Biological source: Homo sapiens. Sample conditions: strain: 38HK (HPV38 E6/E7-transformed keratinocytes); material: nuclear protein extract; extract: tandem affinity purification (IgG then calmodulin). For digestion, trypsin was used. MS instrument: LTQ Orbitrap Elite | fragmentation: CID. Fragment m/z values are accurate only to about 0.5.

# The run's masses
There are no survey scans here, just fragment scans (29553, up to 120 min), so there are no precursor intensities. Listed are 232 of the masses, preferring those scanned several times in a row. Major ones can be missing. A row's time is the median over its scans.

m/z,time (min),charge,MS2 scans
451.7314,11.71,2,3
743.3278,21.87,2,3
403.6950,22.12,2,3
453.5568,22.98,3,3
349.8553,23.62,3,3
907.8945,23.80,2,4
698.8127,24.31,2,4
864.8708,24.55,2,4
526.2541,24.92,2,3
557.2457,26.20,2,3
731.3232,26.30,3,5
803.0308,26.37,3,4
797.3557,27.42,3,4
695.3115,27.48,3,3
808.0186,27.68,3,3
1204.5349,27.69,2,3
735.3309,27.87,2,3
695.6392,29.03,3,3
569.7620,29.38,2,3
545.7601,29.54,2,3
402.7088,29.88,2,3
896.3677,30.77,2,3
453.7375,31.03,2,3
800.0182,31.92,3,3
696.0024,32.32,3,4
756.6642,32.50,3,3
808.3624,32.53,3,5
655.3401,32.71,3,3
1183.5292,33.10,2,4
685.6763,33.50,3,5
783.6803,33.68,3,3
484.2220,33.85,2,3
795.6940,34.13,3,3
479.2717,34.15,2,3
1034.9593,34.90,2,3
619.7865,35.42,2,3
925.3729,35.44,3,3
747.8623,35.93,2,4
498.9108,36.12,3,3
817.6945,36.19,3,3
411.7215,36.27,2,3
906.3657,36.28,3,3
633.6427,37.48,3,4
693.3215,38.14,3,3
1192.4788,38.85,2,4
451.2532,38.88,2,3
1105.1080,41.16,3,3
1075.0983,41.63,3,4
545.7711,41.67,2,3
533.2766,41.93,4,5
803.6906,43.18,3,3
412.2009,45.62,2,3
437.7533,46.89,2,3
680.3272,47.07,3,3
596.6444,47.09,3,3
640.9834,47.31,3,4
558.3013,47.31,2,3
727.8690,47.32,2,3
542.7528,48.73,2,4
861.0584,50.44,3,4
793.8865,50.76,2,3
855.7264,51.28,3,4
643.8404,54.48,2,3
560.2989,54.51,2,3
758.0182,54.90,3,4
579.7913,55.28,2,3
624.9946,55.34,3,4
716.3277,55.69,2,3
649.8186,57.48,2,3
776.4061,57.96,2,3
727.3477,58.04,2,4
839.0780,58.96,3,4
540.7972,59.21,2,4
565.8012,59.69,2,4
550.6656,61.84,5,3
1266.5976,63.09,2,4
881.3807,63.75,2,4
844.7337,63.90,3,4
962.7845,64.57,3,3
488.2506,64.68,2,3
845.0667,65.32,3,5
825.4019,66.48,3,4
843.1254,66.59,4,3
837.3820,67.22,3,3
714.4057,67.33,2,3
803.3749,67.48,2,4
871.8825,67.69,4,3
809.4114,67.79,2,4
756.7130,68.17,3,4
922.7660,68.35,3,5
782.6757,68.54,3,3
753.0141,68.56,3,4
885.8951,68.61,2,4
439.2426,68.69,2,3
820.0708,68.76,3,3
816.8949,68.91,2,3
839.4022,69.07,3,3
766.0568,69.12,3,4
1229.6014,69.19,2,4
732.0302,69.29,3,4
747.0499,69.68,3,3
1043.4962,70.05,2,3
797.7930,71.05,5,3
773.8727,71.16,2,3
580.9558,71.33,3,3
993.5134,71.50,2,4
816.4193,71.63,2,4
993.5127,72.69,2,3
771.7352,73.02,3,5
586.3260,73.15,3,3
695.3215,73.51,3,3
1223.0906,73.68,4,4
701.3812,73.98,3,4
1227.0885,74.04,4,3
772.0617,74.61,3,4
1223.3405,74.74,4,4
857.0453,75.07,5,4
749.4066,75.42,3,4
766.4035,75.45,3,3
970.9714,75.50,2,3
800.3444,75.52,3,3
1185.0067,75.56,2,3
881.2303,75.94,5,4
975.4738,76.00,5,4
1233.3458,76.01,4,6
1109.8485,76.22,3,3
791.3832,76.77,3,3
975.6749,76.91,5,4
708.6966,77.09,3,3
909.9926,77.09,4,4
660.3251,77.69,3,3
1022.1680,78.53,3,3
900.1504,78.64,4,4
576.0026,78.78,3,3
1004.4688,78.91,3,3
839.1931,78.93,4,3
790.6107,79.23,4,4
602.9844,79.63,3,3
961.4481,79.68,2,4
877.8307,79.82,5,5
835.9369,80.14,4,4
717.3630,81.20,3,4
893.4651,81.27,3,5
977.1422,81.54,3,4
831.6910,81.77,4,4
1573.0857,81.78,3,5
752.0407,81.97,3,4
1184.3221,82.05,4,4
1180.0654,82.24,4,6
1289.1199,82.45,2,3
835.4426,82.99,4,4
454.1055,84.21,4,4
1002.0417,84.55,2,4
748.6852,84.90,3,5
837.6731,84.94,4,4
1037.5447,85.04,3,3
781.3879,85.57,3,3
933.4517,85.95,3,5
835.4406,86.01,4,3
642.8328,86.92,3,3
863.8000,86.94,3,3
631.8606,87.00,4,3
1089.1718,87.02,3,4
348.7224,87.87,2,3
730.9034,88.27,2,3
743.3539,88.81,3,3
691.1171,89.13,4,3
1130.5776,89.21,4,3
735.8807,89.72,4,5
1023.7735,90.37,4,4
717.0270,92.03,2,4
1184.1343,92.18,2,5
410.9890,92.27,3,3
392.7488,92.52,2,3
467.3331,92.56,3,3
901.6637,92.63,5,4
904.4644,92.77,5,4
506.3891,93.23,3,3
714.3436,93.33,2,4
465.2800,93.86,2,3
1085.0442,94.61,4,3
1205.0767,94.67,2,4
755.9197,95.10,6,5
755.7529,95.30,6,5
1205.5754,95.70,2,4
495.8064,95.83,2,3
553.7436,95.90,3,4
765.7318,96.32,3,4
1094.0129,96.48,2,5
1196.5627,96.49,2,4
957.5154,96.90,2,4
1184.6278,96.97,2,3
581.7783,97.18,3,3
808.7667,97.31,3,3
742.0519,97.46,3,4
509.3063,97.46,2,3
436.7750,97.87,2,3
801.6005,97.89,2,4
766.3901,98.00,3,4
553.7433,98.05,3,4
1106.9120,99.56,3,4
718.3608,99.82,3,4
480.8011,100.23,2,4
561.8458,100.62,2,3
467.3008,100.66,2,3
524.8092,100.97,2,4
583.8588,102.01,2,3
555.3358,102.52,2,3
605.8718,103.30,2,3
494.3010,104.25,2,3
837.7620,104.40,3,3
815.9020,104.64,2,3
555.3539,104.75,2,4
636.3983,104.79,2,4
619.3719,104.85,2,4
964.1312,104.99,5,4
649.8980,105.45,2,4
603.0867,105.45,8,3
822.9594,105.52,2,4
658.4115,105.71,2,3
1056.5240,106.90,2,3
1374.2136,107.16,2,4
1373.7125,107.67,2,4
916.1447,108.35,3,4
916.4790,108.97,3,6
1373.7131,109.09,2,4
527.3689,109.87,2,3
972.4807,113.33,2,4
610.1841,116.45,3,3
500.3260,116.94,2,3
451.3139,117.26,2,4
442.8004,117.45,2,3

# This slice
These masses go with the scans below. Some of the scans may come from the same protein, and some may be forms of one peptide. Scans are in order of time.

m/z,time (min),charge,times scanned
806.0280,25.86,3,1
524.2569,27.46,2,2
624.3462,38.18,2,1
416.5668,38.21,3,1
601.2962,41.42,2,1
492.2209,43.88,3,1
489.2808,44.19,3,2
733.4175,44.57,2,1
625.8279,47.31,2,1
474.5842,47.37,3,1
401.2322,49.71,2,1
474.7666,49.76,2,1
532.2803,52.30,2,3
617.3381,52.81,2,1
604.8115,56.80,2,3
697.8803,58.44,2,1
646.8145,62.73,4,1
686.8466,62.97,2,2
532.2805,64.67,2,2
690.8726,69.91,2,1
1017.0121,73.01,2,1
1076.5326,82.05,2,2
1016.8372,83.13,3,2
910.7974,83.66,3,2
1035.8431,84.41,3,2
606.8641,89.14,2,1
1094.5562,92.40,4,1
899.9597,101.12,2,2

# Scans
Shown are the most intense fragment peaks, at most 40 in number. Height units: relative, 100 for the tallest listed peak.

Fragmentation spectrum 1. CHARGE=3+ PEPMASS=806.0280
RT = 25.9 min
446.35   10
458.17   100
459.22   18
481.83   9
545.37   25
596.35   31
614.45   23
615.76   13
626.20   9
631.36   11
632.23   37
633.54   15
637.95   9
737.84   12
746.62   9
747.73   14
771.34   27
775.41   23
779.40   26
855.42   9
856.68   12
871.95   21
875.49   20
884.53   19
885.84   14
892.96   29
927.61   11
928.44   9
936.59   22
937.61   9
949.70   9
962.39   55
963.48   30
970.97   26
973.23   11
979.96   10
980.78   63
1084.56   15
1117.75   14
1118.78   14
Potential peptides:
1) HAETSSGGQAASSQEQAR(cit)SSPGER	less likely
2) HAETSSGGQAASSQEQ(deam)ARSSPGER	less likely
3) HAETSSGGQAASSQ(deam)EQARSSPGER	less likely
From: Filaggrin (FLG, P20930), if the peptide is right
Identified fragments, taking the likeliest candidate:
446.35   10 none
458.17   100 y4+
459.22   18 y4+ isotope
481.83   9 none
545.37   25 y5+
596.35   31 none
614.45   23 none
615.76   13 none
626.20   9 none
631.36   11 y19+++
632.23   37 y6+
633.54   15 none
637.95   9 none
737.84   12 none
746.62   9 none
747.73   14 none
771.34   27 none
775.41   23 none
779.40   26 none
855.42   9 b9+
856.68   12 none
871.95   21 none
875.49   20 none
884.53   19 none
885.84   14 none
892.96   29 b18++
927.61   11 b19-H2O++
928.44   9 none
936.59   22 b19++
937.61   9 none
949.70   9 none
962.39   55 none
963.48   30 none
970.97   26 none
973.23   11 none
979.96   10 b20++
980.78   63 none
1084.56   15 b12+
1117.75   14 y10+
1118.78   14 none

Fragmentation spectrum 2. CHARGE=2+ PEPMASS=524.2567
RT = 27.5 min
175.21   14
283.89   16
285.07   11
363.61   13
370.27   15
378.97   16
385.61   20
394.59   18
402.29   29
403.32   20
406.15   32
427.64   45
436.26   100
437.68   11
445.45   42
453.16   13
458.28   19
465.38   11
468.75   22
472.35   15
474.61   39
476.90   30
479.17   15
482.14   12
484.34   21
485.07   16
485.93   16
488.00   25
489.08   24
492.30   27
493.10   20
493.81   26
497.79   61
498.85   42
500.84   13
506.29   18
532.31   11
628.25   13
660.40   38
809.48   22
Potential peptides:
1) TGTQQELDR	almost certain
From: Outer kinetochore KNL1 complex subunit ZWINT (ZWINT, O95229)
Identified fragments:
175.21   14 y1+
283.89   16 none
285.07   11 none
363.61   13 none
370.27   15 b4-H2O+
378.97   16 none
385.61   20 none
394.59   18 none
402.29   29 none
403.32   20 none
406.15   32 none
427.64   45 none
436.26   100 none
437.68   11 none
445.45   42 y7++
453.16   13 none
458.28   19 none
465.38   11 none
468.75   22 none
472.35   15 none
474.61   39 none
476.90   30 none
479.17   15 none
482.14   12 none
484.34   21 none
485.07   16 none
485.93   16 none
488.00   25 none
489.08   24 none
492.30   27 none
493.10   20 none
493.81   26 none
497.79   61 none
498.85   42 none
500.84   13 none
506.29   18 none
532.31   11 y4+
628.25   13 b6-NH3+
660.40   38 y5+
809.48   22 none

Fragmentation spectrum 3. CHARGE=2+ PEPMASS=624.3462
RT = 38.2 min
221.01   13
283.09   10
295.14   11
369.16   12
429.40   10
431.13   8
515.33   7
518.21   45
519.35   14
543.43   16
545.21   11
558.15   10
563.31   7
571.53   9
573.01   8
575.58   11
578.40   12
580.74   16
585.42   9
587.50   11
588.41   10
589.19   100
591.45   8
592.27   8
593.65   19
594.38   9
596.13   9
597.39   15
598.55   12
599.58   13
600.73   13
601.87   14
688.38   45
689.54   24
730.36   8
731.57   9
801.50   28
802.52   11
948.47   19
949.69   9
Potential peptides:
1) (cam)-KNFIAVSAANR	about even
2) K(cam)NFIAVSAANR	less likely
From: Myosin light chain kinase 2, skeletal/cardiac muscle (MYLK2, Q9H1R3), if the peptide is right
Identified fragments, taking the likeliest candidate:
221.01   13 none
283.09   10 b2-NH3+
295.14   11 none
369.16   12 none
429.40   10 none
431.13   8 y4+
515.33   7 none
518.21   45 y5+
519.35   14 y5+ isotope
543.43   16 b4-NH3+
545.21   11 none
558.15   10 none
563.31   7 none
571.53   9 none
573.01   8 none
575.58   11 none
578.40   12 none
580.74   16 none
585.42   9 none
587.50   11 none
588.41   10 none
589.19   100 none
591.45   8 none
592.27   8 none
593.65   19 none
594.38   9 none
596.13   9 none
597.39   15 none
598.55   12 none
599.58   13 none
600.73   13 none
601.87   14 none
688.38   45 y7+
689.54   24 y7+ isotope
730.36   8 b6+
731.57   9 none
801.50   28 y8+
802.52   11 y8+ isotope
948.47   19 y9+
949.69   9 none

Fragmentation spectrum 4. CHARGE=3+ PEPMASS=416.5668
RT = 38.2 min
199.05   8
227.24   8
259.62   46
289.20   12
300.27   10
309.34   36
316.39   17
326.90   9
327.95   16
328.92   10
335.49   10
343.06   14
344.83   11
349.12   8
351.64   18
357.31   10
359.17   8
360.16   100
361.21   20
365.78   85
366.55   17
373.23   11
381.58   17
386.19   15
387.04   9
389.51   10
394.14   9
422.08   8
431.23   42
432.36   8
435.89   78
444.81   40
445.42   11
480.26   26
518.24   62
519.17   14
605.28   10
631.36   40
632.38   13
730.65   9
Potential peptides:
1) (cam)-KNFIAVSAANR	less likely
2) K(cam)NFIAVSAANR	less likely
From: Myosin light chain kinase 2, skeletal/cardiac muscle (MYLK2, Q9H1R3), if the peptide is right
Identified fragments, taking the likeliest candidate:
199.05   8 none
227.24   8 none
259.62   46 y5++
289.20   12 y2+
300.27   10 b2+ or y6-H2O++
309.34   36 y6++
316.39   17 b5++
326.90   9 none
327.95   16 none
328.92   10 none
335.49   10 none
343.06   14 none
344.83   11 y7++
349.12   8 none
351.64   18 none
357.31   10 none
359.17   8 none
360.16   100 y3+
361.21   20 y3+ isotope
365.78   85 b6++
366.55   17 none
373.23   11 none
381.58   17 none
386.19   15 none
387.04   9 none
389.51   10 none
394.14   9 none
422.08   8 none
431.23   42 y4+
432.36   8 y4+ isotope
435.89   78 b8-H2O++
444.81   40 b8++
445.42   11 none
480.26   26 b9++
518.24   62 y5+
519.17   14 y5+ isotope
605.28   10 none
631.36   40 b5+
632.38   13 b5+ isotope
730.65   9 none

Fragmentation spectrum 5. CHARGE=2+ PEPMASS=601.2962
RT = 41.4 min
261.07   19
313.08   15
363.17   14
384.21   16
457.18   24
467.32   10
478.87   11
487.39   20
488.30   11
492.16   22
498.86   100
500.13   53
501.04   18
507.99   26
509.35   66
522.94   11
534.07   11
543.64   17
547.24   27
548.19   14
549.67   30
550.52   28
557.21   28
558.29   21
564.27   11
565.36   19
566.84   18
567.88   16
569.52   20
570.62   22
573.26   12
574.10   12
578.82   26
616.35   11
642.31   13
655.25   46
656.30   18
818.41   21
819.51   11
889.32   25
Potential peptides:
1) LAQAYYESTR	almost certain
From: Filaggrin (FLG, P20930)
Identified fragments:
261.07   19 none
313.08   15 b3+
363.17   14 y3+
384.21   16 b4+
457.18   24 none
467.32   10 none
478.87   11 none
487.39   20 none
488.30   11 none
492.16   22 y4+
498.86   100 none
500.13   53 none
501.04   18 none
507.99   26 none
509.35   66 y8++
522.94   11 none
534.07   11 none
543.64   17 none
547.24   27 b5+
548.19   14 none
549.67   30 none
550.52   28 none
557.21   28 none
558.29   21 none
564.27   11 none
565.36   19 none
566.84   18 none
567.88   16 none
569.52   20 none
570.62   22 none
573.26   12 none
574.10   12 none
578.82   26 none
616.35   11 none
642.31   13 none
655.25   46 y5+
656.30   18 y5+ isotope
818.41   21 y6+
819.51   11 y6+ isotope
889.32   25 y7+

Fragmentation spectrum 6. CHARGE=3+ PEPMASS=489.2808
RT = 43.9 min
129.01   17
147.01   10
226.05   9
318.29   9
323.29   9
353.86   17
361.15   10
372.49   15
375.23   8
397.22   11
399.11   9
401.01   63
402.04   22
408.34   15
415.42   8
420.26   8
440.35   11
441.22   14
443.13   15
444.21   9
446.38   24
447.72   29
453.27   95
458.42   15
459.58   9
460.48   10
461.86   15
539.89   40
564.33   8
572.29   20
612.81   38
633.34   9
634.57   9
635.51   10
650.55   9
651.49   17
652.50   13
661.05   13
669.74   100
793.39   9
Potential peptides:
1) KNFIAVSAANRFK	almost certain
From: Myosin light chain kinase 2, skeletal/cardiac muscle (MYLK2, Q9H1R3)
Identified fragments:
129.01   17 y1-H2O+
147.01   10 y1+
226.05   9 b2-NH3+ or y3++
318.29   9 y5++
323.29   9 none
353.86   17 y6++
361.15   10 none
372.49   15 none
375.23   8 none
397.22   11 y7++
399.11   9 none
401.01   63 none
402.04   22 none
408.34   15 none
415.42   8 none
420.26   8 none
440.35   11 none
441.22   14 none
443.13   15 none
444.21   9 none
446.38   24 none
447.72   29 none
453.27   95 none
458.42   15 none
459.58   9 none
460.48   10 none
461.86   15 none
539.89   40 none
564.33   8 y4+
572.29   20 none
612.81   38 y11++
633.34   9 none
634.57   9 none
635.51   10 y5+
650.55   9 none
651.49   17 b12-H2O++
652.50   13 none
661.05   13 none
669.74   100 y12++
793.39   9 y7+

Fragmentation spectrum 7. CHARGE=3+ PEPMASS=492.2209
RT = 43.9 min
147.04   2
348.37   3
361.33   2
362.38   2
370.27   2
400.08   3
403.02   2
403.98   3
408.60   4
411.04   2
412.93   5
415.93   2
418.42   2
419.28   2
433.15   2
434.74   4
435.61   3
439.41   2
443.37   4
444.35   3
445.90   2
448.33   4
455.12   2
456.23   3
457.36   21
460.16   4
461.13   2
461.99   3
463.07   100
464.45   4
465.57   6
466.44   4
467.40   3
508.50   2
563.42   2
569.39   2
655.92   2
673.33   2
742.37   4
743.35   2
Potential peptides: no reliable match

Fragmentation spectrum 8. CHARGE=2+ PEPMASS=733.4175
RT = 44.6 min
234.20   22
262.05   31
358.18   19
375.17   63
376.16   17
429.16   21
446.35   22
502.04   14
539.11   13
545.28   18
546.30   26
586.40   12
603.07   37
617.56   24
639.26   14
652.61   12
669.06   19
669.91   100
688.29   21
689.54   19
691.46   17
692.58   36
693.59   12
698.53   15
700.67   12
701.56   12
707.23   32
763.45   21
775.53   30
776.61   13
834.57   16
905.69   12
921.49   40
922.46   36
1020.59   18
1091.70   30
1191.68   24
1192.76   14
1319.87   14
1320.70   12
Potential peptides:
1) NFIAVSAANRFKK	almost certain
From: Myosin light chain kinase 2, skeletal/cardiac muscle (MYLK2, Q9H1R3)
Identified fragments:
234.20   22 a2+
262.05   31 b2+
358.18   19 b3-NH3+
375.17   63 b3+
376.16   17 b3+ isotope
429.16   21 b4-NH3+
446.35   22 b4+
502.04   14 none
539.11   13 none
545.28   18 b5+
546.30   26 y10++
586.40   12 none
603.07   37 y11++
617.56   24 none
639.26   14 none
652.61   12 none
669.06   19 none
669.91   100 none
688.29   21 none
689.54   19 none
691.46   17 none
692.58   36 y5+
693.59   12 y5+ isotope
698.53   15 none
700.67   12 none
701.56   12 none
707.23   32 none
763.45   21 y6+
775.53   30 none
776.61   13 none
834.57   16 y7+
905.69   12 none
921.49   40 y8+
922.46   36 none
1020.59   18 y9+
1091.70   30 y10+
1191.68   24 b11+
1192.76   14 b11+ isotope
1319.87   14 none
1320.70   12 none

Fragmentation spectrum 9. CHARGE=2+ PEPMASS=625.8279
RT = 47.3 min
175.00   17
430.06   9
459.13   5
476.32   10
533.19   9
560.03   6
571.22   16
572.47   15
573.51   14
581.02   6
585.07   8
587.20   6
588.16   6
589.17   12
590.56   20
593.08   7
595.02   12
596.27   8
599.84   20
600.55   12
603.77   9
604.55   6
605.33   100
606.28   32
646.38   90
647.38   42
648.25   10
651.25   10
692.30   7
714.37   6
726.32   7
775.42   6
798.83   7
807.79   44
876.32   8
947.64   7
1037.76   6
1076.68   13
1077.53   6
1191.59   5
Potential peptides:
1) (cam)-RYLDGLTAER	more likely than not
2) RYLD(cam)GLTAER	less likely
From: Keratin, type II cytoskeletal 2 epidermal (KRT2, P35908) (or a close relative), if the peptide is right
Identified fragments, taking the likeliest candidate:
175.00   17 y1+
430.06   9 none
459.13   5 y4-NH3+
476.32   10 y4+
533.19   9 none
560.03   6 none
571.22   16 y5-H2O+
572.47   15 y5-NH3+
573.51   14 none
581.02   6 none
585.07   8 none
587.20   6 b4-H2O+
588.16   6 none
589.17   12 y5+
590.56   20 none
593.08   7 none
595.02   12 none
596.27   8 none
599.84   20 none
600.55   12 none
603.77   9 none
604.55   6 none
605.33   100 b4+
606.28   32 b4+ isotope
646.38   90 y6+
647.38   42 y6+ isotope
648.25   10 none
651.25   10 none
692.30   7 none
714.37   6 none
726.32   7 none
775.42   6 b6+
798.83   7 none
807.79   44 none
876.32   8 b7+
947.64   7 b8+
1037.76   6 y9+
1076.68   13 b9+
1077.53   6 b9+ isotope
1191.59   5 none

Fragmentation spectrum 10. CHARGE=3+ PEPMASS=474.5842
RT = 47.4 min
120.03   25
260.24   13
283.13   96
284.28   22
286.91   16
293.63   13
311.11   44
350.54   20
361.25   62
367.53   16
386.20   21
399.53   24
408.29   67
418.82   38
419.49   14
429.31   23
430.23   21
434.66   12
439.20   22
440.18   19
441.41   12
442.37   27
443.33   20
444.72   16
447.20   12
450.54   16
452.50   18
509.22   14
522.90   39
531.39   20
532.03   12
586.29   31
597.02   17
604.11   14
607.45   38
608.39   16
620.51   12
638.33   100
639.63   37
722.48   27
Potential peptides:
1) (cam)-RTAAENDFVTLK	about even
2) RTNAENEFVTIK	less likely
From: Keratin, type II cytoskeletal 2 epidermal (KRT2, P35908) (or a close relative), if the peptide is right
Identified fragments, taking the likeliest candidate:
120.03   25 Imm-F
260.24   13 y2+
283.13   96 none
284.28   22 none
286.91   16 none
293.63   13 b5++
311.11   44 none
350.54   20 b6++
361.25   62 y3+
367.53   16 none
386.20   21 b3+
399.53   24 none
408.29   67 b7++
418.82   38 y7++
419.49   14 none
429.31   23 none
430.23   21 none
434.66   12 none
439.20   22 b4-H2O+
440.18   19 none
441.41   12 none
442.37   27 none
443.33   20 none
444.72   16 none
447.20   12 none
450.54   16 none
452.50   18 none
509.22   14 none
522.90   39 none
531.39   20 b9++
532.03   12 none
586.29   31 b5+
597.02   17 none
604.11   14 none
607.45   38 y5+
608.39   16 y5+ isotope
620.51   12 none
638.33   100 b11++
639.63   37 none
722.48   27 y6+

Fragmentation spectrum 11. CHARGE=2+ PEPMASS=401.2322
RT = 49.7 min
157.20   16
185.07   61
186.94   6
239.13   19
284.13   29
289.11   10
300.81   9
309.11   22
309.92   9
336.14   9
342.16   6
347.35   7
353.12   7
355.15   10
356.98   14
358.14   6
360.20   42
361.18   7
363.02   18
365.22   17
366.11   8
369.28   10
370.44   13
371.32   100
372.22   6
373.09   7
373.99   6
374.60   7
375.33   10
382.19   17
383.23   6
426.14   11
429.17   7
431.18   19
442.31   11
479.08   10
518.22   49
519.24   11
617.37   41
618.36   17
Potential peptides:
1) IAVSAANR	almost certain
From: Myosin light chain kinase 2, skeletal/cardiac muscle (MYLK2, Q9H1R3)
Identified fragments:
157.20   16 none
185.07   61 b2+
186.94   6 none
239.13   19 none
284.13   29 b3+
289.11   10 y2+
300.81   9 none
309.11   22 y6++
309.92   9 none
336.14   9 none
342.16   6 y3-H2O+
347.35   7 none
353.12   7 b4-H2O+
355.15   10 none
356.98   14 none
358.14   6 none
360.20   42 y3+
361.18   7 y3+ isotope
363.02   18 none
365.22   17 none
366.11   8 none
369.28   10 none
370.44   13 none
371.32   100 b4+
372.22   6 b4+ isotope
373.09   7 none
373.99   6 none
374.60   7 none
375.33   10 none
382.19   17 none
383.23   6 none
426.14   11 none
429.17   7 none
431.18   19 y4+
442.31   11 b5+
479.08   10 none
518.22   49 y5+
519.24   11 y5+ isotope
617.37   41 y6+
618.36   17 y6+ isotope

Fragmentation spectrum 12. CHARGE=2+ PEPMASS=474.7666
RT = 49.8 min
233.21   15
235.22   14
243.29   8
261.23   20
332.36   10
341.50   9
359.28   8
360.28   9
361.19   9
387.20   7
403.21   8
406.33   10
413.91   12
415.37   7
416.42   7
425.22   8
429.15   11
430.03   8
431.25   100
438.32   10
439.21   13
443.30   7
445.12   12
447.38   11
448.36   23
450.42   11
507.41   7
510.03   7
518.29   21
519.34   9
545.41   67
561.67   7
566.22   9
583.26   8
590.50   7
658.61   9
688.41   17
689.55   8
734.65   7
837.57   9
Relative to scan 11, this peptide measures about 147.07 Da heavier. Shared peaks include that scan's y3+ and y4+. Shifted by that mass: that scan's b2+ to 332.36 (b3+ here).
Potential peptides:
1) FIAVSAANR	almost certain
From: Myosin light chain kinase 2, skeletal/cardiac muscle (MYLK2, Q9H1R3)
Identified fragments:
233.21   15 a2+
235.22   14 none
243.29   8 none
261.23   20 b2+
332.36   10 b3+
341.50   9 none
359.28   8 none
360.28   9 y3+
361.19   9 none
387.20   7 none
403.21   8 a4+
406.33   10 none
413.91   12 none
415.37   7 none
416.42   7 none
425.22   8 none
429.15   11 none
430.03   8 none
431.25   100 y4+
438.32   10 none
439.21   13 none
443.30   7 none
445.12   12 none
447.38   11 none
448.36   23 none
450.42   11 none
507.41   7 none
510.03   7 none
518.29   21 y5+ or b5+
519.34   9 none
545.41   67 none
561.67   7 none
566.22   9 none
583.26   8 none
590.50   7 none
658.61   9 none
688.41   17 y7+
689.55   8 y7+ isotope
734.65   7 none
837.57   9 none

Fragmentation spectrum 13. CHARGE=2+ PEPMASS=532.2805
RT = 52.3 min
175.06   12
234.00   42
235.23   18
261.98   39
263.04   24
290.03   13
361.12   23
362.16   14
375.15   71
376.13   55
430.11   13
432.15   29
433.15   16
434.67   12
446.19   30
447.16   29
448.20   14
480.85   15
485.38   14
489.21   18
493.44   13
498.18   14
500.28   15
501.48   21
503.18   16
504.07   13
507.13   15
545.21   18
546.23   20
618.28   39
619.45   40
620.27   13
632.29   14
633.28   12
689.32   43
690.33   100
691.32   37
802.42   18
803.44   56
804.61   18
Relative to scan 8, the neutral mass is about 402.27 Da lighter. The peaks in common include that scan's b2+, b3+, b4+ and b5+. Moved by the same mass: scan 8's y5+ to 290.03 (y2+ here), y6+ to 361.12 (y3+ here), y7+ to 432.15 (y4+ here), y9+ to 618.28 (y6+ here), y10+ to 689.32 (y7+ here).
Potential peptides:
1) NFIAVSAAN(deam)R	almost certain
From: Myosin light chain kinase 2, skeletal/cardiac muscle (MYLK2, Q9H1R3)
Identified fragments:
175.06   12 y1+
234.00   42 a2+
235.23   18 none
261.98   39 b2+
263.04   24 none
290.03   13 y2+
361.12   23 y3+
362.16   14 none
375.15   71 b3+
376.13   55 none
430.11   13 none
432.15   29 y4+
433.15   16 none
434.67   12 none
446.19   30 b4+
447.16   29 none
448.20   14 none
480.85   15 none
485.38   14 none
489.21   18 none
493.44   13 none
498.18   14 none
500.28   15 none
501.48   21 none
503.18   16 none
504.07   13 none
507.13   15 none
545.21   18 b5+
546.23   20 none
618.28   39 y6+
619.45   40 none
620.27   13 none
632.29   14 b6+
633.28   12 none
689.32   43 y7+
690.33   100 none
691.32   37 none
802.42   18 y8+
803.44   56 none
804.61   18 none

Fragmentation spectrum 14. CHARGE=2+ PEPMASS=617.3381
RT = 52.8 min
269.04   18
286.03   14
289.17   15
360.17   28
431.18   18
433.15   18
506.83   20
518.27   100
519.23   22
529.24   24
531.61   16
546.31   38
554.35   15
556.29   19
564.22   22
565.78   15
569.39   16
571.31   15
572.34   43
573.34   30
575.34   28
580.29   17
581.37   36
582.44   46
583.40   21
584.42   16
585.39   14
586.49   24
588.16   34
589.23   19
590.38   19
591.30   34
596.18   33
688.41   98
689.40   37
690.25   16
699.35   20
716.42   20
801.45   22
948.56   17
Against scan 12, the neutral mass is about 285.14 Da heavier. Shared peaks include scan 12's y3+, y4+ and y7+. Moved by the same mass: scan 12's b2+ to 546.31 (b4+ here).
Potential peptides:
1) (carb)-KNFIAVSAANR	highly likely
From: Myosin light chain kinase 2, skeletal/cardiac muscle (MYLK2, Q9H1R3)
Identified fragments:
269.04   18 b2-NH3+
286.03   14 b2+
289.17   15 y2+
360.17   28 y3+
431.18   18 y4+
433.15   18 b3+
506.83   20 none
518.27   100 y5+
519.23   22 y5+ isotope
529.24   24 b4-NH3+
531.61   16 none
546.31   38 b4+
554.35   15 none
556.29   19 none
564.22   22 none
565.78   15 none
569.39   16 none
571.31   15 none
572.34   43 none
573.34   30 none
575.34   28 none
580.29   17 none
581.37   36 none
582.44   46 none
583.40   21 none
584.42   16 none
585.39   14 none
586.49   24 none
588.16   34 none
589.23   19 none
590.38   19 none
591.30   34 none
596.18   33 none
688.41   98 y7+
689.40   37 y7+ isotope
690.25   16 none
699.35   20 b6-NH3+
716.42   20 b6+
801.45   22 y8+
948.56   17 y9+

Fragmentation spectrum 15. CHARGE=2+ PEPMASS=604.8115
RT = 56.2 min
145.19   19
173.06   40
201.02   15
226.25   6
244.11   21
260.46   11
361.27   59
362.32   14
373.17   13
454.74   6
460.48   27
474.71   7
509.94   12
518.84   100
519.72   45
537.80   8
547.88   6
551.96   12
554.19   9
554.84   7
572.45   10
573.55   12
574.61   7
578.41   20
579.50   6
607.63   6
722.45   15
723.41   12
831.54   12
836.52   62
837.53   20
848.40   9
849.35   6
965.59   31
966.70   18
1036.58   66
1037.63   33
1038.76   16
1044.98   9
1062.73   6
Potential peptides:
1) TAAENDFVTLK	almost certain
From: Keratin, type II cytoskeletal 2 epidermal (KRT2, P35908) (or a close relative)
Identified fragments:
145.19   19 a2+
173.06   40 b2+
201.02   15 none
226.25   6 b3-H2O+
244.11   21 b3+
260.46   11 none
361.27   59 y3+
362.32   14 y3+ isotope
373.17   13 b4+
454.74   6 none
460.48   27 y4+
474.71   7 none
509.94   12 y9-H2O++
518.84   100 y9++
519.72   45 none
537.80   8 none
547.88   6 none
551.96   12 none
554.19   9 y10++
554.84   7 none
572.45   10 none
573.55   12 none
574.61   7 none
578.41   20 none
579.50   6 none
607.63   6 none
722.45   15 y6+
723.41   12 none
831.54   12 none
836.52   62 y7+
837.53   20 y7+ isotope
848.40   9 b8+
849.35   6 b8+ isotope
965.59   31 y8+
966.70   18 y8+ isotope
1036.58   66 y9+
1037.63   33 y9+ isotope
1038.76   16 none
1044.98   9 none
1062.73   6 b10+

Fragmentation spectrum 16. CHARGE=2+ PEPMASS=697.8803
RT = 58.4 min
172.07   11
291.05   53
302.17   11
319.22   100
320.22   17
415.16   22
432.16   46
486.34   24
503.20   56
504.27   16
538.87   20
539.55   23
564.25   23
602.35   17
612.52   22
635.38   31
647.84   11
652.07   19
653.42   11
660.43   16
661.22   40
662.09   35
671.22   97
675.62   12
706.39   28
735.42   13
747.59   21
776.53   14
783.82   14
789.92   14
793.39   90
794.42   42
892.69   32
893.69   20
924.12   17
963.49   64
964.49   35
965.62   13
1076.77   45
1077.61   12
Compared with scan 6, this peptide measures about 71.07 Da lighter. Recurring here: scan 6's y4+, y5+, y7+ and y11++.
Potential peptides:
1) (cam)-NFIAVSAANRFK	more likely than not
From: Myosin light chain kinase 2, skeletal/cardiac muscle (MYLK2, Q9H1R3), if the peptide is right
Identified fragments:
172.07   11 b1+
291.05   53 a2+
302.17   11 b2-NH3+
319.22   100 b2+
320.22   17 none
415.16   22 b3-NH3+
432.16   46 b3+
486.34   24 b4-NH3+
503.20   56 b4+
504.27   16 b4+ isotope
538.87   20 y10++
539.55   23 none
564.25   23 y4+
602.35   17 b5+
612.52   22 y11++
635.38   31 y5+
647.84   11 none
652.07   19 none
653.42   11 none
660.43   16 none
661.22   40 none
662.09   35 none
671.22   97 none
675.62   12 none
706.39   28 y6+
735.42   13 none
747.59   21 none
776.53   14 none
783.82   14 none
789.92   14 none
793.39   90 y7+
794.42   42 y7+ isotope
892.69   32 none
893.69   20 none
924.12   17 none
963.49   64 y9+
964.49   35 y9+ isotope
965.62   13 none
1076.77   45 y10+
1077.61   12 y10+ isotope

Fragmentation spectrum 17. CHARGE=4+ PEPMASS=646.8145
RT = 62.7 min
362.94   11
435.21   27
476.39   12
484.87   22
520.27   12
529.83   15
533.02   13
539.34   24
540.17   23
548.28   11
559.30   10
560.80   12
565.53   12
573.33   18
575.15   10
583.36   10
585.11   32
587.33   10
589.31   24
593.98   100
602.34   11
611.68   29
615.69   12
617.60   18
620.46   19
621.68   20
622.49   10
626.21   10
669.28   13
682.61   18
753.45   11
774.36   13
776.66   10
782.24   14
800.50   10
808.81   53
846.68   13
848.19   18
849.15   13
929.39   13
Potential peptides:
1) QHIVNDM(ox)NPGNLHLFINAYN(deam)SR	less likely
2) QHIVNDM(ox)NPGN(deam)LHLFINAYNSR	less likely
3) QHIVNDM(ox)NPGNLHLFIN(deam)AYNSR	less likely
From: Protein NDRG1 (NDRG1, Q92597), if the peptide is right
Identified fragments, taking the likeliest candidate:
362.94   11 none
435.21   27 none
476.39   12 none
484.87   22 b8++
520.27   12 none
529.83   15 none
533.02   13 none
539.34   24 none
540.17   23 none
548.28   11 none
559.30   10 none
560.80   12 none
565.53   12 none
573.33   18 none
575.15   10 none
583.36   10 none
585.11   32 none
587.33   10 none
589.31   24 none
593.98   100 none
602.34   11 none
611.68   29 none
615.69   12 none
617.60   18 none
620.46   19 none
621.68   20 none
622.49   10 none
626.21   10 none
669.28   13 none
682.61   18 none
753.45   11 none
774.36   13 none
776.66   10 none
782.24   14 none
800.50   10 none
808.81   53 y14++
846.68   13 none
848.19   18 none
849.15   13 none
929.39   13 none

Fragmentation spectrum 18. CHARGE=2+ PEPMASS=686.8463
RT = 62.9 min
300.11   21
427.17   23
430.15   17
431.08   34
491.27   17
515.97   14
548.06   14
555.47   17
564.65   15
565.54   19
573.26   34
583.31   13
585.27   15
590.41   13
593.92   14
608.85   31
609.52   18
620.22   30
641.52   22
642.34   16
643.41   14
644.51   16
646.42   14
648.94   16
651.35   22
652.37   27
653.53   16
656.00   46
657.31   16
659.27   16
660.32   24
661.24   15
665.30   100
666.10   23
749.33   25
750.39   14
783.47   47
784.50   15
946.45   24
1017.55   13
Potential peptides:
1) (carb)-LAQAYYESTRK	highly likely
From: Filaggrin (FLG, P20930)
Identified fragments:
300.11   21 none
427.17   23 b4+
430.15   17 none
431.08   34 none
491.27   17 y4+
515.97   14 none
548.06   14 none
555.47   17 none
564.65   15 none
565.54   19 none
573.26   34 y9++ or b5-NH3+
583.31   13 none
585.27   15 none
590.41   13 b5+
593.92   14 none
608.85   31 y10++
609.52   18 none
620.22   30 y5+
641.52   22 none
642.34   16 none
643.41   14 none
644.51   16 none
646.42   14 none
648.94   16 none
651.35   22 none
652.37   27 none
653.53   16 none
656.00   46 none
657.31   16 none
659.27   16 none
660.32   24 none
661.24   15 none
665.30   100 none
666.10   23 none
749.33   25 none
750.39   14 none
783.47   47 y6+
784.50   15 y6+ isotope
946.45   24 y7+
1017.55   13 y8+

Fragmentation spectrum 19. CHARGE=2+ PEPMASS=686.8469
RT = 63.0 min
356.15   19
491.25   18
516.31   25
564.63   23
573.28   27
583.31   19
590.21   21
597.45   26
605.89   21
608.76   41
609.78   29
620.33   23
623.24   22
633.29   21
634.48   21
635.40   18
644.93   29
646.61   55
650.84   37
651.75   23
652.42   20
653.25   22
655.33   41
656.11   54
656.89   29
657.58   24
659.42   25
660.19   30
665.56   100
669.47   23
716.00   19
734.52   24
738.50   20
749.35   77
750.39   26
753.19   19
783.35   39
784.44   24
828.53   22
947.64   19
Potential peptides:
1) (carb)-LAQAYYESTRK	about even
From: Filaggrin (FLG, P20930), if the peptide is right
Identified fragments:
356.15   19 b3+
491.25   18 y4+
516.31   25 none
564.63   23 none
573.28   27 b5-NH3+ or y9++
583.31   19 none
590.21   21 b5+
597.45   26 none
605.89   21 none
608.76   41 y10++
609.78   29 none
620.33   23 y5+
623.24   22 none
633.29   21 none
634.48   21 none
635.40   18 none
644.93   29 none
646.61   55 none
650.84   37 none
651.75   23 none
652.42   20 none
653.25   22 none
655.33   41 none
656.11   54 none
656.89   29 none
657.58   24 none
659.42   25 none
660.19   30 none
665.56   100 none
669.47   23 none
716.00   19 none
734.52   24 none
738.50   20 none
749.35   77 none
750.39   26 none
753.19   19 b6+
783.35   39 y6+
784.44   24 y6+ isotope
828.53   22 none
947.64   19 none

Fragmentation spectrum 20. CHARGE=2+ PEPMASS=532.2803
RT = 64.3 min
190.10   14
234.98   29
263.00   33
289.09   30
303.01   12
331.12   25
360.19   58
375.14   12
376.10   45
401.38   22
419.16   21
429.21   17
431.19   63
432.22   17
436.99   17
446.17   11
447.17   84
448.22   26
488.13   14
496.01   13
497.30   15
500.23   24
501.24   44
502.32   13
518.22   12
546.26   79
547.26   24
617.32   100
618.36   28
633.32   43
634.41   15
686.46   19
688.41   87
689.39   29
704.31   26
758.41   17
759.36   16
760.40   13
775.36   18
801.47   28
Relative to scan 12, the neutral mass is about 115.03 Da heavier. Shared peaks include that scan's y3+, y4+ and y7+. Moved by the same mass: scan 12's b2+ to 376.10 (b3+ here), b3+ to 447.17 (b4+ here).
Potential peptides:
1) N(deam)FIAVSAANR	almost certain
From: Myosin light chain kinase 2, skeletal/cardiac muscle (MYLK2, Q9H1R3)
Identified fragments:
190.10   14 none
234.98   29 a2+
263.00   33 b2+
289.09   30 y2+
303.01   12 none
331.12   25 none
360.19   58 y3+
375.14   12 none
376.10   45 b3+
401.38   22 y8++
419.16   21 a4+
429.21   17 b4-H2O+
431.19   63 y4+
432.22   17 y4+ isotope
436.99   17 none
446.17   11 none
447.17   84 b4+
448.22   26 b4+ isotope
488.13   14 none
496.01   13 none
497.30   15 none
500.23   24 y5-H2O+
501.24   44 y5-NH3+
502.32   13 y5-NH3+ isotope
518.22   12 y5+
546.26   79 b5+
547.26   24 b5+ isotope
617.32   100 y6+
618.36   28 y6+ isotope
633.32   43 b6+
634.41   15 b6+ isotope
686.46   19 none
688.41   87 y7+
689.39   29 y7+ isotope
704.31   26 b7+
758.41   17 b8-NH3+
759.36   16 none
760.40   13 none
775.36   18 b8+
801.47   28 y8+

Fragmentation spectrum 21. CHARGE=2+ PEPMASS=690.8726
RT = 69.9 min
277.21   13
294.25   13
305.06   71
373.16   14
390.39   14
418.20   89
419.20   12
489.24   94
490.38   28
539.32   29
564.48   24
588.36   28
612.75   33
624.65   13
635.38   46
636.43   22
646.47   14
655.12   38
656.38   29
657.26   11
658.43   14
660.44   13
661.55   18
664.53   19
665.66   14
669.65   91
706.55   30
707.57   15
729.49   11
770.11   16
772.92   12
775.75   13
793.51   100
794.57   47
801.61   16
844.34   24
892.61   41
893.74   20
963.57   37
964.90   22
Against scan 6, this peptide measures about 85.09 Da lighter. Recurring here: that scan's y4+, y5+, y7+ and y11++.
Potential peptides:
1) (carb)-NFIAVSAANRFK	highly likely
From: Myosin light chain kinase 2, skeletal/cardiac muscle (MYLK2, Q9H1R3)
Identified fragments:
277.21   13 a2+ or y2-NH3+
294.25   13 y2+
305.06   71 b2+
373.16   14 none
390.39   14 a3+
418.20   89 b3+
419.20   12 b3+ isotope
489.24   94 b4+
490.38   28 b4+ isotope
539.32   29 none
564.48   24 y4+
588.36   28 b5+
612.75   33 y11++
624.65   13 none
635.38   46 y5+
636.43   22 y5+ isotope
646.47   14 none
655.12   38 none
656.38   29 none
657.26   11 none
658.43   14 b6-NH3+
660.44   13 none
661.55   18 none
664.53   19 none
665.66   14 none
669.65   91 none
706.55   30 y6+
707.57   15 y6+ isotope
729.49   11 b7-NH3+
770.11   16 none
772.92   12 none
775.75   13 none
793.51   100 y7+
794.57   47 y7+ isotope
801.61   16 none
844.34   24 none
892.61   41 y8+
893.74   20 y8+ isotope
963.57   37 y9+
964.90   22 none

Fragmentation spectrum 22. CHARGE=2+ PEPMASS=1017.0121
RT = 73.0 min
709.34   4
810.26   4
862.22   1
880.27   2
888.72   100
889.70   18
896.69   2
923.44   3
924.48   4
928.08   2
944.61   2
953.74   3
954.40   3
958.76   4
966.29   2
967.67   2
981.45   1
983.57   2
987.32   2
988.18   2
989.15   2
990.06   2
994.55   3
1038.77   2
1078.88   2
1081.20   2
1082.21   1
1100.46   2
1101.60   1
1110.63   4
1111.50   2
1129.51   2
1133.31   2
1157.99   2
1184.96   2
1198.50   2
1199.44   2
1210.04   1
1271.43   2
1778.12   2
Potential peptides:
1) (cam)-SLPGQNEDLVLTGYQVDK	about even
From: Cystatin-A (CSTA, P01040), if the peptide is right
Identified fragments:
709.34   4 y6+
810.26   4 y7+
862.22   1 none
880.27   2 b8-H2O+
888.72   100 y16++
889.70   18 none
896.69   2 none
923.44   3 y8+
924.48   4 none
928.08   2 none
944.61   2 none
953.74   3 none
954.40   3 none
958.76   4 none
966.29   2 none
967.67   2 none
981.45   1 none
983.57   2 none
987.32   2 none
988.18   2 none
989.15   2 none
990.06   2 none
994.55   3 b9-NH3+
1038.77   2 none
1078.88   2 none
1081.20   2 none
1082.21   1 none
1100.46   2 none
1101.60   1 none
1110.63   4 b10+
1111.50   2 b10+ isotope
1129.51   2 none
1133.31   2 none
1157.99   2 none
1184.96   2 none
1198.50   2 none
1199.44   2 none
1210.04   1 none
1271.43   2 none
1778.12   2 none

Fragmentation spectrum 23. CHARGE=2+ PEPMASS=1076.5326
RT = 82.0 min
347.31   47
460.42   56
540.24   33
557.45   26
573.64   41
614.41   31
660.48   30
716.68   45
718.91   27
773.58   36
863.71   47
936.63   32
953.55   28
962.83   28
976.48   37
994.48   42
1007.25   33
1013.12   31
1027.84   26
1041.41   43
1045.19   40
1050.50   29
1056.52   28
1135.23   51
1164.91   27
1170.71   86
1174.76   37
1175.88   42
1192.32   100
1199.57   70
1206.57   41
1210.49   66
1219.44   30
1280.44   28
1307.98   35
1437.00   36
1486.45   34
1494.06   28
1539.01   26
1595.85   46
Potential peptides: unidentified

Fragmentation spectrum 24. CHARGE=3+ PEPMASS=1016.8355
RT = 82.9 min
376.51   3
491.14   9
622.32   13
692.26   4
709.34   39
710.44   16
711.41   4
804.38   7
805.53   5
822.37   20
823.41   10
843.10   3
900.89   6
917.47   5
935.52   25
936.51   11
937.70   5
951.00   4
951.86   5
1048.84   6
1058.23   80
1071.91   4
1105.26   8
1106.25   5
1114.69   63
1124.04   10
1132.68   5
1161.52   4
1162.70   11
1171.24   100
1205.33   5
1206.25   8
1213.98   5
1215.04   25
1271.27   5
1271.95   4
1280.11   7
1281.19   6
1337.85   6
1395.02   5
Potential peptides:
1) VLYDAEISQIHQSVTDTNVILSMDNSR	highly likely
From: Keratin, type II cytoskeletal 2 epidermal (KRT2, P35908) (or a close relative)
Identified fragments:
376.51   3 none
491.14   9 y4+
622.32   13 y5+
692.26   4 y6-NH3+
709.34   39 y6+
710.44   16 y6+ isotope
711.41   4 none
804.38   7 none
805.53   5 none
822.37   20 y7+
823.41   10 y7+ isotope
843.10   3 b15++
900.89   6 none
917.47   5 y8-H2O+
935.52   25 y8+
936.51   11 y8+ isotope
937.70   5 none
951.00   4 b17++
951.86   5 none
1048.84   6 none
1058.23   80 none
1071.91   4 none
1105.26   8 b20-H2O++
1106.25   5 none
1114.69   63 none
1124.04   10 none
1132.68   5 b10+
1161.52   4 none
1162.70   11 none
1171.24   100 none
1205.33   5 b22-H2O++
1206.25   8 none
1213.98   5 none
1215.04   25 none
1271.27   5 none
1271.95   4 none
1280.11   7 none
1281.19   6 none
1337.85   6 none
1395.02   5 none

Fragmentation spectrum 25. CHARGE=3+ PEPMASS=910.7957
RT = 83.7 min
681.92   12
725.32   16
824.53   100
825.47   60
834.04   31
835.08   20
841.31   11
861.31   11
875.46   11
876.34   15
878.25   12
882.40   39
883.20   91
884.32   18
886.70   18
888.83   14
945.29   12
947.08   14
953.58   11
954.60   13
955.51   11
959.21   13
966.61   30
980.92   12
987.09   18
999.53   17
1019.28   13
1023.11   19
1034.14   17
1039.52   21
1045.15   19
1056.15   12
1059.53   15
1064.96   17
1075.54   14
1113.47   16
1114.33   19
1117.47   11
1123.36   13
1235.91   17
Potential peptides: unidentified

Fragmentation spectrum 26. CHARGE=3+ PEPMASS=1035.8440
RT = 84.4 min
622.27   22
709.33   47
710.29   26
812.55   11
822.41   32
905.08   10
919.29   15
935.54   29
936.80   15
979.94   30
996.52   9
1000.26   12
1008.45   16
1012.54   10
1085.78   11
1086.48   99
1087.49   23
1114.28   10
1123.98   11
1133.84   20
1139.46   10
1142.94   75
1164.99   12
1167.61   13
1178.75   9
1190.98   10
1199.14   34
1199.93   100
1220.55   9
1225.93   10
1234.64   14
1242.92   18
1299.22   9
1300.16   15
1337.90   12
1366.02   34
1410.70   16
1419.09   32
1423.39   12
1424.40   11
Potential peptides:
1) (cam)-VLYDAEISQIHQSVTDTNVILSMDNSR	less likely
2) VLYDAEISQIH(cam)QSVTDTNVILSMDNSR	less likely
From: Keratin, type II cytoskeletal 2 epidermal (KRT2, P35908) (or a close relative), if the peptide is right
Identified fragments, taking the likeliest candidate:
622.27   22 y5+
709.33   47 y6+
710.29   26 y6+ isotope
812.55   11 none
822.41   32 y7+
905.08   10 none
919.29   15 none
935.54   29 y8+
936.80   15 none
979.94   30 b17++
996.52   9 none
1000.26   12 none
1008.45   16 none
1012.54   10 none
1085.78   11 none
1086.48   99 b19++
1087.49   23 none
1114.28   10 y20-H2O++
1123.98   11 none
1133.84   20 b20-H2O++
1139.46   10 none
1142.94   75 b20++
1164.99   12 none
1167.61   13 none
1178.75   9 none
1190.98   10 none
1199.14   34 b21++
1199.93   100 none
1220.55   9 none
1225.93   10 none
1234.64   14 none
1242.92   18 b22++
1299.22   9 b23-H2O++
1300.16   15 none
1337.90   12 none
1366.02   34 b24++
1410.70   16 none
1419.09   32 y25++
1423.39   12 none
1424.40   11 none

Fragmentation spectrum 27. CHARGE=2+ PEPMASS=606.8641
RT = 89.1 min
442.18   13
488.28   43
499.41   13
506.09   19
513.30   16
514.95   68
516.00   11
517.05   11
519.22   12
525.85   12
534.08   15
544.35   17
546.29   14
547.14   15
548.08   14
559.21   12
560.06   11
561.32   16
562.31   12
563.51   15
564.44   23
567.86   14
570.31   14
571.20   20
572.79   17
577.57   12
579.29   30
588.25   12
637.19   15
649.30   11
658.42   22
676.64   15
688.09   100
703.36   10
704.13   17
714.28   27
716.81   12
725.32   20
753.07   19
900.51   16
Potential peptides:
1) AIQDAILEVLK	highly likely
From: Dynein axonemal assembly factor 5 (DNAAF5, Q86Y56)
Identified fragments:
442.18   13 none
488.28   43 y4+
499.41   13 none
506.09   19 none
513.30   16 none
514.95   68 y9++
516.00   11 none
517.05   11 none
519.22   12 none
525.85   12 none
534.08   15 none
544.35   17 none
546.29   14 none
547.14   15 none
548.08   14 none
559.21   12 none
560.06   11 none
561.32   16 none
562.31   12 none
563.51   15 none
564.44   23 none
567.86   14 none
570.31   14 none
571.20   20 none
572.79   17 none
577.57   12 none
579.29   30 none
588.25   12 none
637.19   15 none
649.30   11 none
658.42   22 none
676.64   15 none
688.09   100 none
703.36   10 none
704.13   17 none
714.28   27 y6+
716.81   12 none
725.32   20 b7+
753.07   19 none
900.51   16 y8+

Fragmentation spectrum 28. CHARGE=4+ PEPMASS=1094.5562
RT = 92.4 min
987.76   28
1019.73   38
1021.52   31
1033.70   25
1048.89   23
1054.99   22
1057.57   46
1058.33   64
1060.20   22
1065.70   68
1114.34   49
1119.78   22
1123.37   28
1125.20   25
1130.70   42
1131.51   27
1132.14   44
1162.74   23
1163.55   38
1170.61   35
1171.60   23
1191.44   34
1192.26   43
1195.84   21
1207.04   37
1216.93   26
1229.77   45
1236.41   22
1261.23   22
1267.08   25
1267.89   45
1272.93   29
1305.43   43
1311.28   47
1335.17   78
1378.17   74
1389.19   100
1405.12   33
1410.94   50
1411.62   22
Potential peptides:
1) VLYDAEISQIHQSVTDTNVILSM(ox)DNSRNLDLDSIIAEVK	about even
From: Keratin, type II cytoskeletal 2 epidermal (KRT2, P35908) (or a close relative), if the peptide is right
Identified fragments:
987.76   28 y9+
1019.73   38 b9+
1021.52   31 none
1033.70   25 none
1048.89   23 none
1054.99   22 none
1057.57   46 b19++
1058.33   64 none
1060.20   22 none
1065.70   68 none
1114.34   49 b20++
1119.78   22 none
1123.37   28 none
1125.20   25 none
1130.70   42 none
1131.51   27 none
1132.14   44 none
1162.74   23 none
1163.55   38 none
1170.61   35 b21++
1171.60   23 none
1191.44   34 none
1192.26   43 none
1195.84   21 none
1207.04   37 none
1216.93   26 none
1229.77   45 none
1236.41   22 none
1261.23   22 none
1267.08   25 none
1267.89   45 none
1272.93   29 none
1305.43   43 none
1311.28   47 none
1335.17   78 none
1378.17   74 none
1389.19   100 none
1405.12   33 none
1410.94   50 none
1411.62   22 none

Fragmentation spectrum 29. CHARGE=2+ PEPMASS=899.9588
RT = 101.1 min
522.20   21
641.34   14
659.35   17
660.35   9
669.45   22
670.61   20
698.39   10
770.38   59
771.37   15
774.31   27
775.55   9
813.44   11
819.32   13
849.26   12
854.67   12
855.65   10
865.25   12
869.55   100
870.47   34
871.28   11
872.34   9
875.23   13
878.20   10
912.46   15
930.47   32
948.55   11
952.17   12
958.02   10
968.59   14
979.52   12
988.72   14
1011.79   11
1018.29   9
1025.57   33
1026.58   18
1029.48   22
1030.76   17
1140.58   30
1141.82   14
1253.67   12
Potential peptides:
1) TLDTDLDGVVTFDLFK	almost certain
From: Calpain-1 catalytic subunit (CAPN1, P07384)
Identified fragments:
522.20   21 y4+
641.34   14 b6-H2O+
659.35   17 b6+
660.35   9 b6+ isotope
669.45   22 y5+
670.61   20 none
698.39   10 none
770.38   59 y6+
771.37   15 y6+ isotope
774.31   27 b7+
775.55   9 none
813.44   11 b8-H2O+
819.32   13 none
849.26   12 none
854.67   12 none
855.65   10 none
865.25   12 none
869.55   100 y7+
870.47   34 y7+ isotope
871.28   11 none
872.34   9 none
875.23   13 none
878.20   10 none
912.46   15 b9-H2O+
930.47   32 b9+
948.55   11 none
952.17   12 none
958.02   10 none
968.59   14 y8+
979.52   12 none
988.72   14 none
1011.79   11 none
1018.29   9 none
1025.57   33 y9+
1026.58   18 y9+ isotope
1029.48   22 b10+
1030.76   17 none
1140.58   30 y10+
1141.82   14 none
1253.67   12 y11+

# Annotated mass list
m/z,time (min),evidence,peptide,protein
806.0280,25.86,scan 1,HAETSSGGQAASSQEQAR(cit)SSPGER (only a guess),"FLG, if the peptide is right"
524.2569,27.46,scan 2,TGTQQELDR,ZWINT
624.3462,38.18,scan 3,(cam)-KNFIAVSAANR (uncertain),"MYLK2, if the peptide is right"
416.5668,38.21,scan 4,(cam)-KNFIAVSAANR (only a guess),"MYLK2, if the peptide is right"
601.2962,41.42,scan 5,LAQAYYESTR,FLG
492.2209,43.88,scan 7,unassigned,-
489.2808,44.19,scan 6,KNFIAVSAANRFK,MYLK2
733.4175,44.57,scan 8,NFIAVSAANRFKK,MYLK2
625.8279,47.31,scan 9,(cam)-RYLDGLTAER (uncertain),"KRT2 (or a close relative), if the peptide is right"
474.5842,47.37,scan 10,(cam)-RTAAENDFVTLK (only a guess),"KRT2 (or a close relative), if the peptide is right"
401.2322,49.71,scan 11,IAVSAANR,MYLK2
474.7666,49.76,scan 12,FIAVSAANR,MYLK2
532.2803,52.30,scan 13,NFIAVSAAN(deam)R,MYLK2
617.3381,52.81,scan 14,(carb)-KNFIAVSAANR,MYLK2
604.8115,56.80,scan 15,TAAENDFVTLK,KRT2 (or a close relative)
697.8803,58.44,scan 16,(cam)-NFIAVSAANRFK (uncertain),"MYLK2, if the peptide is right"
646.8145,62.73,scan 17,QHIVNDM(ox)NPGNLHLFINAYN(deam)SR (only a guess),"NDRG1, if the peptide is right"
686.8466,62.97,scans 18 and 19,(carb)-LAQAYYESTRK,FLG
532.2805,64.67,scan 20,N(deam)FIAVSAANR,MYLK2
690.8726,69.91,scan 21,(carb)-NFIAVSAANRFK,MYLK2
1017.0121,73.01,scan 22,(cam)-SLPGQNEDLVLTGYQVDK (only a guess),"CSTA, if the peptide is right"
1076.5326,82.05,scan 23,unassigned,-
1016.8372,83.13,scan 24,VLYDAEISQIHQSVTDTNVILSMDNSR,KRT2 (or a close relative)
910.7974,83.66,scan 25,unassigned,-
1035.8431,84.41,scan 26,(cam)-VLYDAEISQIHQSVTDTNVILSMDNSR (only a guess),"KRT2 (or a close relative), if the peptide is right"
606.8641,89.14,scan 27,AIQDAILEVLK,DNAAF5
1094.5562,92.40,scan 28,VLYDAEISQIHQSVTDTNVILSM(ox)DNSRNLDLDSIIAEVK (uncertain),"KRT2 (or a close relative), if the peptide is right"
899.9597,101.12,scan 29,TLDTDLDGVVTFDLFK,CAPN1

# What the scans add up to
- Scans 5 and 18: 2 peptides of Filaggrin (FLG, P20930). These scans cover residues 81-91 of its 4061 residues. Scans 1 and 19 may belong here too.
- Scans 6, 8, 11, 12, 13, 14, 20 and 21: 7 peptides of Myosin light chain kinase 2, skeletal/cardiac muscle (MYLK2, Q9H1R3). These scans cover residues 571-584 of its 596 residues. Scans 3, 4 and 16 may belong here too.
- Scans 15 and 24: 2 peptides of Keratin, type II cytoskeletal 2 epidermal (KRT2, P35908). These scans cover residues 276-286 and 315-341 of its 639 residues. Scans 9, 10, 26 and 28 may belong here too.